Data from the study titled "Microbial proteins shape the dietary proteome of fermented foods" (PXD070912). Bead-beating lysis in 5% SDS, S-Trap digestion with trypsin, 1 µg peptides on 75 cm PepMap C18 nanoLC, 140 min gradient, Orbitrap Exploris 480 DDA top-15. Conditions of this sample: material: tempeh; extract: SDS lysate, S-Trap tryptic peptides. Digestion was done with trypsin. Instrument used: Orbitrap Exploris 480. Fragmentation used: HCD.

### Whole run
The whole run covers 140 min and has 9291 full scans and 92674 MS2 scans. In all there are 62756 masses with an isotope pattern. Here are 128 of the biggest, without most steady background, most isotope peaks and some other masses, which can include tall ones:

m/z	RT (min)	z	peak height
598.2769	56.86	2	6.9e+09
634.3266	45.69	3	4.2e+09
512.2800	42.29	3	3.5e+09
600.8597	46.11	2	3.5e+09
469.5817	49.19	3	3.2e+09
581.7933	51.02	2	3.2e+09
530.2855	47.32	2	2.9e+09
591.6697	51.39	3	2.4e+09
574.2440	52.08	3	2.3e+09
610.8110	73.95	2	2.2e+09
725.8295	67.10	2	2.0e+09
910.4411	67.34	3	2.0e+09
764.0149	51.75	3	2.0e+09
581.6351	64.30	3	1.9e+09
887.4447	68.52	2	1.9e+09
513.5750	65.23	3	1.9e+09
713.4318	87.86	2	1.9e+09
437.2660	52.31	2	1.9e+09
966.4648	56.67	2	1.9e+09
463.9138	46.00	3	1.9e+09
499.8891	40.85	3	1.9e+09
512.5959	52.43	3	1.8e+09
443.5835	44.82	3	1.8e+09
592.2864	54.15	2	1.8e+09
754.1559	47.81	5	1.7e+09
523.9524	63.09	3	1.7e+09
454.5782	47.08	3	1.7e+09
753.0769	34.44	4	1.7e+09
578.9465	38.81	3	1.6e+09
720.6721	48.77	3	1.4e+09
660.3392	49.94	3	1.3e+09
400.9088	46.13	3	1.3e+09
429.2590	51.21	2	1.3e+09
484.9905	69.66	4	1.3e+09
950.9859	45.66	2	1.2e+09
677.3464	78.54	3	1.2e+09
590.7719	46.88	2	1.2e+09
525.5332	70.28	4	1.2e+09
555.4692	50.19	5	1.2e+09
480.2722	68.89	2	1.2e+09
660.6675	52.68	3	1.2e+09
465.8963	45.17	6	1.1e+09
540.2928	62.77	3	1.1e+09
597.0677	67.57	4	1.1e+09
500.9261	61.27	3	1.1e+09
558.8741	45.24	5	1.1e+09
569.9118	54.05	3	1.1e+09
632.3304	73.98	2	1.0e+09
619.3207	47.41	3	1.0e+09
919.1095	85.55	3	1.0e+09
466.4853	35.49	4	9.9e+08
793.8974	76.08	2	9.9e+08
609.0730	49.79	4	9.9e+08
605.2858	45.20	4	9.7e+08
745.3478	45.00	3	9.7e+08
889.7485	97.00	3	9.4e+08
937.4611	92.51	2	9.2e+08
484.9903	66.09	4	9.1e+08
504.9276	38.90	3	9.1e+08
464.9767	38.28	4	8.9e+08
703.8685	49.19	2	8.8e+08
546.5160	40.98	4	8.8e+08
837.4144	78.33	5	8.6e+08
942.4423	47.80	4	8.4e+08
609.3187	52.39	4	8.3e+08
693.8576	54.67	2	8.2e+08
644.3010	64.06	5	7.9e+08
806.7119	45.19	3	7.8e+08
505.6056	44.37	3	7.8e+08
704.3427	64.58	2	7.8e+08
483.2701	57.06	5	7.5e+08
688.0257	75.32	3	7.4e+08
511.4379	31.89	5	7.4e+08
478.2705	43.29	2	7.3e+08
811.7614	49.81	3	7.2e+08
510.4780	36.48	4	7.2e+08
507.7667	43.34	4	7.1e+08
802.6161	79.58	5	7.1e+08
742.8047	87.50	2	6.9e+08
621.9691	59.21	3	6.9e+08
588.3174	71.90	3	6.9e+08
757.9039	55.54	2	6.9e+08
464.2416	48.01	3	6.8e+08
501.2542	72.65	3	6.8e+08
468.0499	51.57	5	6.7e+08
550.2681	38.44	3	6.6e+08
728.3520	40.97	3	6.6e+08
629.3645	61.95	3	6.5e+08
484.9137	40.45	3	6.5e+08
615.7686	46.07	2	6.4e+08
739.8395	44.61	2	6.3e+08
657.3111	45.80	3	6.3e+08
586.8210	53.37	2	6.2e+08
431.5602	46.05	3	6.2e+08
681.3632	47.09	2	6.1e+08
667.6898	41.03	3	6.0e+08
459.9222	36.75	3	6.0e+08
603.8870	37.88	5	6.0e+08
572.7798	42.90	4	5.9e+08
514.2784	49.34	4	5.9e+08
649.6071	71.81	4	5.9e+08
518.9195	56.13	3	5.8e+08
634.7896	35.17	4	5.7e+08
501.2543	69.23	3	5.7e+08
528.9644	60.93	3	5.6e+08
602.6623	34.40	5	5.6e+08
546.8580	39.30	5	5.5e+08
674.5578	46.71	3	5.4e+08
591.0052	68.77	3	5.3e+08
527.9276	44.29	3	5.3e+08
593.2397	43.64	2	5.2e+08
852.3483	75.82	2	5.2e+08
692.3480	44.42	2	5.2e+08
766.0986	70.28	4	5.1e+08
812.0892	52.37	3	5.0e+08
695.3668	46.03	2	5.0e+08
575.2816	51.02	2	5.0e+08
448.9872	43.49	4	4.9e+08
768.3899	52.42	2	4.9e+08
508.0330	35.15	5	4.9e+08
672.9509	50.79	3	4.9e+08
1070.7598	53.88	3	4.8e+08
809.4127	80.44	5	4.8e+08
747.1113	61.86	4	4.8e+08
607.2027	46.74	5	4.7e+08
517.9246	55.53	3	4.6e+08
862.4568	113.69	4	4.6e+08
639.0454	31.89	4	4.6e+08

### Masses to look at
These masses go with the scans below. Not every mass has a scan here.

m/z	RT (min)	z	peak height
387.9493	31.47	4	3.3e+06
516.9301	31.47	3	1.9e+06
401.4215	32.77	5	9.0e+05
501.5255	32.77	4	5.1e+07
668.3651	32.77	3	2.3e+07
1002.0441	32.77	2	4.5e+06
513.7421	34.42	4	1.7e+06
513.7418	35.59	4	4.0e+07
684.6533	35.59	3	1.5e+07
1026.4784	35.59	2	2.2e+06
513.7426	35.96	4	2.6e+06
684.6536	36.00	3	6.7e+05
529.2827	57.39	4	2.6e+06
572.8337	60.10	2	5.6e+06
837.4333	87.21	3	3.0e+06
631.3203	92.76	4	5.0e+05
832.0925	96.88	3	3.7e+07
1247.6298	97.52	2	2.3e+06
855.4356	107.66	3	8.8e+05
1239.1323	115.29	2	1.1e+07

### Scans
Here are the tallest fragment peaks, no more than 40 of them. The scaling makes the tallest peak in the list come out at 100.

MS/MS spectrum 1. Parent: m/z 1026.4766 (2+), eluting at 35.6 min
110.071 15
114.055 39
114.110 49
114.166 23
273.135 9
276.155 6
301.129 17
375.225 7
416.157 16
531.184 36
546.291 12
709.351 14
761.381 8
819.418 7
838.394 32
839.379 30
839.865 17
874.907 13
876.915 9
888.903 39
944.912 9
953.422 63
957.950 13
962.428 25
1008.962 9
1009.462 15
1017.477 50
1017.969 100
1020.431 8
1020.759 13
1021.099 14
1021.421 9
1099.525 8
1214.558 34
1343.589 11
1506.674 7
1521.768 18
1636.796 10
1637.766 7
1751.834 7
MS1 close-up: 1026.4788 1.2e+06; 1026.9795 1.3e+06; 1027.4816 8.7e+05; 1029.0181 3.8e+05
Candidate: HYDDQGRKVDEYGNVEK
Conf.: 0.99
Other possibilities: none
Fragment annotation: 110.071 imm(H), 273.135 a2, 276.155 y2, 301.129 b2, 375.225 y3, 416.157 b3, 531.184 b4, 546.291 y5, 709.351 y6, 761.381 y13²⁺, 838.394 y7, 839.379 b14²⁺, 888.903 b15²⁺, 944.912 b16-NH3²⁺, 953.422 y8, 957.950 y16²⁺, 1017.477 prec-H2O²⁺, 1017.969 prec-NH3²⁺, 1099.525 b9, 1214.558 b10, 1343.589 b11, 1506.674 b12, 1521.768 y13, 1636.796 y14, 1751.834 y15

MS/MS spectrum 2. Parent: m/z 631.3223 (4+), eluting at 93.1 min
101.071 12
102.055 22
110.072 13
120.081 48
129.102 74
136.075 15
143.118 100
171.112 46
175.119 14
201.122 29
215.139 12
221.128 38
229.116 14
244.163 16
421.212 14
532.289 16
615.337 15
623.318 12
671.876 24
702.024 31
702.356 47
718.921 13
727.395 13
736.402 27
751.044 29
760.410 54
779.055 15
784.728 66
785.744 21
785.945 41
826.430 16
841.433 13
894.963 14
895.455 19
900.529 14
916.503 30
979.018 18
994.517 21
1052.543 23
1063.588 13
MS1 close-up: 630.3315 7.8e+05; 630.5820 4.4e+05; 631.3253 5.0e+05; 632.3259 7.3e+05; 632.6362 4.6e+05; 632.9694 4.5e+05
Candidate: AVTFSDLHTEEGIKSLDQFLSGK
Conf.: 0.90
Other possibilities: none
Fragment annotation: 101.071 imm(Q), 102.055 imm(E), 110.072 imm(H), 120.081 imm(F), 129.102 y1-H2O, 143.118 a2, 171.112 b2, 244.163 a3, 702.024 y19³⁺, 702.356 y19³⁺ 13C, 751.044 y20³⁺, 784.728 y21³⁺, 826.430 y15²⁺, 841.433 prec³⁺, 894.963 y16²⁺, 994.517 y9, 1052.543 y19²⁺

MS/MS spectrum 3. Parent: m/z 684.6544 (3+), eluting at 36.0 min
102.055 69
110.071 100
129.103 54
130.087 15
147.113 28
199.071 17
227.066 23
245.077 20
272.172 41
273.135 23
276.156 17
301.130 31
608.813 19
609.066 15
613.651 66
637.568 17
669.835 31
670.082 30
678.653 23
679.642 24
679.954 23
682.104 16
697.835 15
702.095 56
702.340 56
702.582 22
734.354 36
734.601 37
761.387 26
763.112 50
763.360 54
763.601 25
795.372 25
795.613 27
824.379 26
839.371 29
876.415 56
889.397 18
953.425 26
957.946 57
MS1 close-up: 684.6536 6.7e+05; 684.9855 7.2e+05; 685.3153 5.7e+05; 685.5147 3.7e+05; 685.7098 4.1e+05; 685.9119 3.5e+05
Same neutral mass as scan 1, at another charge and at about the same time. Recurring here: scan 1's b2, b14²⁺, y2, y8, y13²⁺ and y16²⁺.
Candidate: HYDDQGRKVDEYGNVEK
Conf.: 0.90
Other possibilities: none
Fragment annotation: 102.055 imm(E), 110.071 imm(H), 129.103 y1-H2O, 130.087 y1-NH3, 147.113 y1, 273.135 a2, 276.156 y2, 301.130 b2, 678.653 prec-H2O³⁺, 761.387 y13²⁺, 839.371 b14²⁺, 876.415 y15²⁺, 953.425 y8, 957.946 y16²⁺

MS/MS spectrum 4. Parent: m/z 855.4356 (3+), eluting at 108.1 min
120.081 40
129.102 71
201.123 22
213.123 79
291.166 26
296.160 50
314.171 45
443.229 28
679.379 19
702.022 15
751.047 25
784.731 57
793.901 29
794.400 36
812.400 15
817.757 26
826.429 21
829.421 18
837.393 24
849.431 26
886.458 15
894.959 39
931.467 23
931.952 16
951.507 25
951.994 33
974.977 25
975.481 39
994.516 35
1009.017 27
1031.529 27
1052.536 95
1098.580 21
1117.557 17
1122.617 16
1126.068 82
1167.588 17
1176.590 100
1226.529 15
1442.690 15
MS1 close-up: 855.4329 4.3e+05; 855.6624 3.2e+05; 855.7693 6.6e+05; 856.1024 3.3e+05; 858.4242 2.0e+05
Compared with scan 2, the neutral mass is about 42.02 Da heavier. Recurring here: that scan's y9, y15²⁺, y16²⁺, y19²⁺, y20³⁺ and y21³⁺.
Candidate: (ac)-AVTFSDLHTEEGIKSLDQFLSGK
Conf.: 0.99
Other possibilities: none
Fragment annotation: 120.081 imm(F), 129.102 y1-H2O, 201.123 internal-VT, 213.123 b2, 291.166 y3, 296.160 b3-H2O, 314.171 b3, 443.229 b4-H2O, 679.379 y6, 751.047 y20³⁺, 784.731 y21³⁺, 794.400 y7, 817.757 y22³⁺, 826.429 y15²⁺, 849.431 prec-H2O³⁺, 886.458 y16-NH3²⁺, 894.959 y16²⁺, 951.507 y17²⁺, 994.516 y9, 1009.017 y18²⁺, 1052.536 y19²⁺, 1117.557 y20-NH3²⁺, 1122.617 y10, 1126.068 y20²⁺, 1167.588 y21-H2O²⁺, 1176.590 y21²⁺, 1442.690 b13

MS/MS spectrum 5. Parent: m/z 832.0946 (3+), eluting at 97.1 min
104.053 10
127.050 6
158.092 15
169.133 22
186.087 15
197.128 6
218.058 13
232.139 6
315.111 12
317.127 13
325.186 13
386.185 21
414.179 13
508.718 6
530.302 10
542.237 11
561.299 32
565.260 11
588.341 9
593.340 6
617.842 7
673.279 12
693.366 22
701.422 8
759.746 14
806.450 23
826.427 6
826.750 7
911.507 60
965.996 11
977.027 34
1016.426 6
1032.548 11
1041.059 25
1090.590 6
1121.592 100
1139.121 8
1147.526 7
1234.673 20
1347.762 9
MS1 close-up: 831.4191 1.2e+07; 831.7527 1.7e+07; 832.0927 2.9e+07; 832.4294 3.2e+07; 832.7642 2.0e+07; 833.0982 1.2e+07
Candidate: C(cam)GPVQMPYTLLLPSSKEGLTFR
Conf.: 0.90
Other possibilities: none
Fragment annotation: 104.053 imm(M), 158.092 y1-NH3, 169.133 internal-PV-CO, 197.128 internal-PV, 218.058 b2, 315.111 b3, 325.186 internal-PVQ, 386.185 a4, 414.179 b4, 542.237 b5, 561.299 y10²⁺, 588.341 internal-PYTLL, 593.340 y5, 617.842 y11²⁺, 673.279 b6, 701.422 internal-PYTLLL, 759.746 y20³⁺, 826.427 prec-NH3³⁺, 911.507 y16²⁺, 977.027 y17²⁺, 1016.426 b9-H2O, 1032.548 y18-NH3²⁺, 1041.059 y18²⁺, 1090.590 y19²⁺, 1121.592 y10, 1139.121 y20²⁺, 1147.526 b10, 1234.673 y11, 1347.762 y12
Probably co-isolated: NAMFVPHYNLNANSIIYALNGR, 3+, precursor 831.42. Ions: 186.087 b2, 232.139 y2, 317.127 b3, 530.302 y5, 693.366 y6, 806.450 y7

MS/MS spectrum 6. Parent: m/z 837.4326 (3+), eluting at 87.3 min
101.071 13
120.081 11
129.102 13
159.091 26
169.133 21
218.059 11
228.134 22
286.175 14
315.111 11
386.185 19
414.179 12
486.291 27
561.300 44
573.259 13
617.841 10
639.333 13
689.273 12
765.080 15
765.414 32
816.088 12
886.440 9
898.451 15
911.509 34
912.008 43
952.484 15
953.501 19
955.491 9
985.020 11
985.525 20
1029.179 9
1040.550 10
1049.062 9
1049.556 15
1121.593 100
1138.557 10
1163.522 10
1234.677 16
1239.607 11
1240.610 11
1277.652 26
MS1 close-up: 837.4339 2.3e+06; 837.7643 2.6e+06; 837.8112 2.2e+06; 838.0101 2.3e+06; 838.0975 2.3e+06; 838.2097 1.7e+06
Compared with scan 5, this peptide measures about 16.01 Da heavier. Recurring here: scan 5's b2, b3, b4, y10, y10²⁺, y11, y11²⁺ and y16²⁺. Shifted by that mass, divided by the ion's charge: scan 5's b10 to 1163.522, y17²⁺ to 985.020, y18²⁺ to 1049.062, y20³⁺ to 765.080.
Candidate: C(cam)GPVQM(ox)PYTLLLPSSKEGLTFR
Conf.: 0.90
Other possibilities: none
Fragment annotation: 101.071 imm(Q), 120.081 imm(F), 218.059 b2, 228.134 internal-VQ, 315.111 b3, 386.185 a4, 414.179 b4, 561.300 y10²⁺, 617.841 y11²⁺, 689.273 b6, 765.080 y20³⁺, 765.414 y20³⁺ 13C, 886.440 b16-NH3²⁺, 911.509 y16²⁺, 912.008 y16²⁺ 13C, 985.020 y17²⁺, 985.525 y17²⁺ 13C, 1040.550 y18-NH3²⁺, 1049.062 y18²⁺, 1049.556 y18²⁺ 13C, 1121.593 y10, 1163.522 b10, 1234.677 y11

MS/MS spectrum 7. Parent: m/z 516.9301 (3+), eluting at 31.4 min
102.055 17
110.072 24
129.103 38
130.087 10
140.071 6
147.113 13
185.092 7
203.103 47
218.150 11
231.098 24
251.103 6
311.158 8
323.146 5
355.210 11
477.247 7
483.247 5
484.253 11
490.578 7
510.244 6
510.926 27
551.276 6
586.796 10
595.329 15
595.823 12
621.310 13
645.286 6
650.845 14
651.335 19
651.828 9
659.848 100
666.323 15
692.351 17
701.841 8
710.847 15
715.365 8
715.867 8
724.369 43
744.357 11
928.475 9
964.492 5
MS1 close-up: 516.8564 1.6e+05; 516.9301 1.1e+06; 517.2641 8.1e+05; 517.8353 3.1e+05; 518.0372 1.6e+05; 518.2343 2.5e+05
Candidate: TEEERVIAHEHAK
Conf.: 0.99
Other possibilities: none
Fragment annotation: 102.055 imm(E), 110.072 imm(H), 129.103 y1-H2O, 130.087 y1-NH3, 147.113 y1, 203.103 a2, 218.150 y2, 231.098 b2, 311.158 y5²⁺, 323.146 b5²⁺, 355.210 y3, 483.247 y12³⁺, 484.253 y4, 510.926 prec-H2O³⁺, 595.329 y10²⁺, 621.310 y5, 645.286 b5, 650.845 y11-H2O²⁺, 651.335 y11-NH3²⁺, 659.848 y11²⁺, 666.323 b11²⁺, 692.351 y6, 701.841 b12²⁺, 715.365 y12-H2O²⁺, 715.867 y12-H2O²⁺ 13C, 724.369 y12²⁺, 744.357 b6, 928.475 b8

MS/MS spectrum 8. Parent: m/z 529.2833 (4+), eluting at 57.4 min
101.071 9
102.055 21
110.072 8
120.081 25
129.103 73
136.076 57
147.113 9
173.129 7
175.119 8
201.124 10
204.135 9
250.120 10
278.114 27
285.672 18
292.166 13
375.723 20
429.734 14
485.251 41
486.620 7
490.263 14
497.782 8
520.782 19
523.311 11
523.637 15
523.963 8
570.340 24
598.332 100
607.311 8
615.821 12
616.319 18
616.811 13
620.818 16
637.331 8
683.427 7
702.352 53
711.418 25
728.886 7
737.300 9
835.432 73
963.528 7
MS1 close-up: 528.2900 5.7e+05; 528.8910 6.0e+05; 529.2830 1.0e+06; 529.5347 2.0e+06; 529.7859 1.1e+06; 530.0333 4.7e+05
Candidate: VRDNLIYNYKPTFGGTAGK
Conf.: 0.99
Other possibilities: none
Fragment annotation: 120.081 b2-NH3²⁺, 129.103 y1-H2O, 136.076 imm(Y), 147.113 y1, 204.135 y2, 250.120 internal-YN-CO, 278.114 internal-YN, 292.166 internal-YK, 485.251 b4, 490.263 y6, 570.340 a5, 598.332 b5, 620.818 y12²⁺, 637.331 y7, 702.352 y13²⁺, 711.418 b6, 835.432 y9, 963.528 y10

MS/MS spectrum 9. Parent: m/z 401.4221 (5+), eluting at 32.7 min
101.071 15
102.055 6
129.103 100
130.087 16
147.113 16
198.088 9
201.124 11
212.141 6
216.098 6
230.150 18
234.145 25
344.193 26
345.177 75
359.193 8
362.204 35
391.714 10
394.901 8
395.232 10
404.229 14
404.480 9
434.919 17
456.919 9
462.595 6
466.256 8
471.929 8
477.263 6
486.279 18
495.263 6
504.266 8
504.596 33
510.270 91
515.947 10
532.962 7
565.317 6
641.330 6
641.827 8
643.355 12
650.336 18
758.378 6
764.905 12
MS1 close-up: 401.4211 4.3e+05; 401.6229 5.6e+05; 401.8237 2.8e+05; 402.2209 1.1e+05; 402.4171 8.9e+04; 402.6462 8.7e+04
Candidate: TKEVGQKTKEVGQDIQSK
Conf.: 0.99
Other possibilities: none
Fragment annotation: 101.071 imm(Q), 102.055 imm(E), 129.103 y1-H2O, 130.087 y1-NH3, 147.113 y1, 198.088 internal-QS-H2O, 212.141 b2-H2O, 216.098 internal-QS, 230.150 b2, 234.145 y2, 344.193 y3-H2O, 345.177 y3-NH3, 359.193 b3, 362.204 y3, 471.929 b13³⁺, 510.270 b14³⁺, 515.947 y14³⁺, 565.317 b10²⁺, 643.355 b12²⁺, 764.905 b14²⁺

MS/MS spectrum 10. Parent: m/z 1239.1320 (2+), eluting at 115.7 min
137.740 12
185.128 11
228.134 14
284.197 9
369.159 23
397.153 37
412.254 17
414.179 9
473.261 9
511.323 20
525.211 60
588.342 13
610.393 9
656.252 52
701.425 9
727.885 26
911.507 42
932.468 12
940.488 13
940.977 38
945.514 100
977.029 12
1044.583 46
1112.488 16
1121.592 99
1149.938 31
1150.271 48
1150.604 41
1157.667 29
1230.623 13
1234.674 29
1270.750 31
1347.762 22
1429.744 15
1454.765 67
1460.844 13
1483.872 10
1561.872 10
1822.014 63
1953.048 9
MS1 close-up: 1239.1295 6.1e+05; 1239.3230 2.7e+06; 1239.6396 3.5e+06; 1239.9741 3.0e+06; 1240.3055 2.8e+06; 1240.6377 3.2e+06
Candidate: C(pyrocam)GPVQMPYTLLLPSSKEGLTFR
Conf.: 0.35
Other possibilities: none
Fragment annotation: 228.134 internal-VQ, 369.159 a4, 397.153 b4, 525.211 b5, 588.342 internal-PYTLL, 656.252 b6, 701.425 internal-PYTLLL, 911.507 y16²⁺, 977.029 y17²⁺, 1112.488 b10-H2O, 1121.592 y10, 1230.623 prec-NH3²⁺, 1234.674 y11, 1347.762 y12, 1460.844 y13, 1822.014 y16, 1953.048 y17

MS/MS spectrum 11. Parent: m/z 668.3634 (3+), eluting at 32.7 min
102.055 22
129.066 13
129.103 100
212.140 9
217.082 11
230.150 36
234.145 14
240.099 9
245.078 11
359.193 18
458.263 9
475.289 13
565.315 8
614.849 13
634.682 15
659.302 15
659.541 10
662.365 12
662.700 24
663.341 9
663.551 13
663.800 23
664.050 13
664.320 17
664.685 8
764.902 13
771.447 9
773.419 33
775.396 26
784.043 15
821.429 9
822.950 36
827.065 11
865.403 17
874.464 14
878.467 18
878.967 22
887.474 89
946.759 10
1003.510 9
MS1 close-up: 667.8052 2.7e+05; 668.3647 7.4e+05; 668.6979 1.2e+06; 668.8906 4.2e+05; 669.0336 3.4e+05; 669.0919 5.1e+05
Same neutral mass as scan 9, at another charge and at about the same time. Recurring here: scan 9's b2, b3, b10²⁺, b14²⁺ and y2.
Candidate: TKEVGQKTKEVGQDIQSK
Conf.: 0.99
Other possibilities: none
Fragment annotation: 102.055 imm(E), 129.103 y1-H2O, 212.140 b2-H2O, 230.150 b2, 234.145 y2, 359.193 b3, 458.263 b4, 475.289 y4, 565.315 b10²⁺, 614.849 b11²⁺, 634.682 y17³⁺, 662.365 prec-H2O³⁺, 662.700 prec-H2O³⁺ 13C, 764.902 b14²⁺, 773.419 y14²⁺, 775.396 y7, 822.950 y15²⁺, 874.464 y8, 878.467 y16-H2O²⁺, 878.967 y16-NH3²⁺, 887.474 y16²⁺, 1003.510 y9

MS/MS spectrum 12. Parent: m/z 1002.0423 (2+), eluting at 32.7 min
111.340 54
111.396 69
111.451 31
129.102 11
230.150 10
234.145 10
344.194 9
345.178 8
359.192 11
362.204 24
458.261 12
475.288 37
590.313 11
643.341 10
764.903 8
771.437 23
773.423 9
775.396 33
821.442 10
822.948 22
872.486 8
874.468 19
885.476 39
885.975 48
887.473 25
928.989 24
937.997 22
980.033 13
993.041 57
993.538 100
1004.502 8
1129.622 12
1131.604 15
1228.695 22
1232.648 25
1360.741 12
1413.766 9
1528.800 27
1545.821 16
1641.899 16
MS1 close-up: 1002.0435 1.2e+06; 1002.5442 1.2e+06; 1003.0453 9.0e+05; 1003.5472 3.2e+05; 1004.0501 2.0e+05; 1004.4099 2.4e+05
Same neutral mass as scan 11, at another charge and at about the same time. The peaks in common include that scan's b14²⁺, y2, y4, y7, y8, y14²⁺, y15²⁺ and y16²⁺.
Candidate: TKEVGQKTKEVGQDIQSK
Conf.: 0.95
Other possibilities: none
Fragment annotation: 129.102 y1-H2O, 230.150 b2, 234.145 y2, 344.194 y3-H2O, 345.178 y3-NH3, 359.192 b3, 362.204 y3, 458.261 b4, 475.288 y4, 590.313 y5, 643.341 b6, 764.903 b14²⁺, 771.437 b7, 773.423 y14²⁺, 775.396 y7, 821.442 b15²⁺, 822.948 y15²⁺, 872.486 b8, 874.468 y8, 885.476 b16²⁺, 885.975 b16²⁺ 13C, 887.473 y16²⁺, 928.989 b17²⁺, 993.041 prec-H2O²⁺, 993.538 prec-NH3²⁺, 1129.622 b10, 1131.604 y10, 1228.695 b11, 1232.648 y11, 1360.741 y12, 1413.766 b13, 1528.800 b14, 1545.821 y14

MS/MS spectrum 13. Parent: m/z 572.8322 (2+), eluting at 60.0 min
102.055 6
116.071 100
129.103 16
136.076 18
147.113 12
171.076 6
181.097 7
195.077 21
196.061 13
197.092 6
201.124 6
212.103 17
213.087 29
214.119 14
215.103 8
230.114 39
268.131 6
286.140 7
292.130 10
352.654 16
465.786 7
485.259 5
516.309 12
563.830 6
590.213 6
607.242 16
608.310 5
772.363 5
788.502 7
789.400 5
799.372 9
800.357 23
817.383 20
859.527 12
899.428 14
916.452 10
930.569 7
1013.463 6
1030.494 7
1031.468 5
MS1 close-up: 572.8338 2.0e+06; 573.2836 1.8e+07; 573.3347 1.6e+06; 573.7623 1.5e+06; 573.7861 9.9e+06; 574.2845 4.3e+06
Candidate: (ac)-ATAAEKLSALK
Conf.: 0.99
Other possibilities: none
Fragment annotation: 102.055 imm(E), 129.103 y1-H2O, 147.113 y1, 197.092 b2-H2O, 215.103 b2, 268.131 b3-H2O, 286.140 b3, 465.786 y9²⁺, 516.309 y10²⁺, 563.830 prec-H2O²⁺, 859.527 y8, 930.569 y9

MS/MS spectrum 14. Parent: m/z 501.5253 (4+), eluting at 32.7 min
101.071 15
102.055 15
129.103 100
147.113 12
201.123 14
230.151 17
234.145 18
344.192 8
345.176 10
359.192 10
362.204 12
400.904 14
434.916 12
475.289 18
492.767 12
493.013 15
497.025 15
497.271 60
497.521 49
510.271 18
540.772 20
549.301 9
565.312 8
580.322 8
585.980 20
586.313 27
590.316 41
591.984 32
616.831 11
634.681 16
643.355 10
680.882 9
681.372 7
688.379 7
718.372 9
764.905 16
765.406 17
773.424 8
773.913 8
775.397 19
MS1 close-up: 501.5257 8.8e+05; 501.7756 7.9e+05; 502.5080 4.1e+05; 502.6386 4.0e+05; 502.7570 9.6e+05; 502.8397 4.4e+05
Same neutral mass as scan 9, in a different charge state and at about the same time. The peaks in common include scan 9's b3, b10²⁺, b12²⁺, b14²⁺, b14³⁺, y1, y2 and y3.
Candidate: TKEVGQKTKEVGQDIQSK
Conf.: 0.99
Other possibilities: none
Fragment annotation: 101.071 imm(Q), 102.055 imm(E), 129.103 y1-H2O, 147.113 y1, 230.151 b2, 234.145 y2, 344.192 y3-H2O, 345.176 y3-NH3, 359.192 b3, 362.204 y3, 475.289 y4, 497.025 prec-H2O⁴⁺, 497.271 prec-NH3⁴⁺, 497.521 prec-NH3⁴⁺ 13C, 510.271 b14³⁺, 565.312 b10²⁺, 590.316 y5, 591.984 y16³⁺, 616.831 y11²⁺, 634.681 y17³⁺, 643.355 b12²⁺, 680.882 y12²⁺, 718.372 y6, 764.905 b14²⁺, 765.406 b14²⁺ 13C, 773.424 y14²⁺, 775.397 y7

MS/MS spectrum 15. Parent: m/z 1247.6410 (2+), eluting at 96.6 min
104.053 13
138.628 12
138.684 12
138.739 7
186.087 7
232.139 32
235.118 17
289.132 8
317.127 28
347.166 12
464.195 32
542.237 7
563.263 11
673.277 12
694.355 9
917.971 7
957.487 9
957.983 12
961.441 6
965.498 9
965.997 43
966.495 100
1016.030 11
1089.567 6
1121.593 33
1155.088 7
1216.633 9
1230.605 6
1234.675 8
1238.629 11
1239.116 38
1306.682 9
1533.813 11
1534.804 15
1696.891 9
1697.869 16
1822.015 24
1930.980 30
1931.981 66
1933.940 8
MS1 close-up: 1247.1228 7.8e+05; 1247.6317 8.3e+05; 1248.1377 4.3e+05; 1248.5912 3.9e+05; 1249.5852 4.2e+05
Same neutral mass as scan 5, at another charge and at about the same time. The peaks in common include that scan's b5, b6, y10 and y11.
Candidate: C(cam)GPVQMPYTLLLPSSKEGLTFR
Conf.: 0.60
Other possibilities: none
Fragment annotation: 104.053 imm(M), 542.237 b5, 673.277 b6, 1121.593 y10, 1234.675 y11, 1238.629 prec-H2O²⁺, 1822.015 y16

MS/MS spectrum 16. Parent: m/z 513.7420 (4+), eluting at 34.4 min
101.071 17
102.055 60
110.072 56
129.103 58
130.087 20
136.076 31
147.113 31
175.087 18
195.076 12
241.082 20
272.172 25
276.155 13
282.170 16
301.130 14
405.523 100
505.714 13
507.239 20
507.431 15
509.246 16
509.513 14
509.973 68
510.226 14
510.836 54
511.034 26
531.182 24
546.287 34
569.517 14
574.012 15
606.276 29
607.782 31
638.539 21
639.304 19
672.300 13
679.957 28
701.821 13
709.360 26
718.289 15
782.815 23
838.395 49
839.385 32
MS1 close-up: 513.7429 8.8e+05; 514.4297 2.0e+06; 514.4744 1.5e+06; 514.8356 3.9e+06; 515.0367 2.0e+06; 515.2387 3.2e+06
Same neutral mass as scan 1, in a different charge state. Shared peaks include that scan's b2, b4, y2, y5, y6 and y7.
Candidate: HYDDQGRKVDEYGNVEK
Conf.: 0.90
Other possibilities: none
Fragment annotation: 101.071 imm(Q), 102.055 imm(E), 110.072 imm(H), 129.103 y1-H2O, 130.087 y1-NH3, 136.076 imm(Y), 147.113 y1, 276.155 y2, 301.130 b2, 405.523 b10³⁺, 509.246 prec-H2O⁴⁺, 531.182 b4, 546.287 y5, 607.782 b10²⁺, 672.300 b11²⁺, 709.360 y6, 838.395 y7

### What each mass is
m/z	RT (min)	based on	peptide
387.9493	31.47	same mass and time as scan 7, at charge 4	TEEERVIAHEHAK
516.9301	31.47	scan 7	TEEERVIAHEHAK
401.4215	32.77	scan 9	TKEVGQKTKEVGQDIQSK
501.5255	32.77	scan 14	TKEVGQKTKEVGQDIQSK
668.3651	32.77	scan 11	TKEVGQKTKEVGQDIQSK
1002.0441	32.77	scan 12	TKEVGQKTKEVGQDIQSK
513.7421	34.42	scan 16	HYDDQGRKVDEYGNVEK
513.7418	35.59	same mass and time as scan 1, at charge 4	HYDDQGRKVDEYGNVEK
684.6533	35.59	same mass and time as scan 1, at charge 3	HYDDQGRKVDEYGNVEK
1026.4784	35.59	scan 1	HYDDQGRKVDEYGNVEK
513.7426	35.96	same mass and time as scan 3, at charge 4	HYDDQGRKVDEYGNVEK
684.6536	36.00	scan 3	HYDDQGRKVDEYGNVEK
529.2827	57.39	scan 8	VRDNLIYNYKPTFGGTAGK
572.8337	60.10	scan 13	(ac)-ATAAEKLSALK
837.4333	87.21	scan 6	C(cam)GPVQM(ox)PYTLLLPSSKEGLTFR
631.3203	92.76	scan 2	AVTFSDLHTEEGIKSLDQFLSGK
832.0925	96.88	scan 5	C(cam)GPVQMPYTLLLPSSKEGLTFR
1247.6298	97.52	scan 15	C(cam)GPVQMPYTLLLPSSKEGLTFR (uncertain)
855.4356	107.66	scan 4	(ac)-AVTFSDLHTEEGIKSLDQFLSGK
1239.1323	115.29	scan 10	C(pyrocam)GPVQMPYTLLLPSSKEGLTFR (only a guess)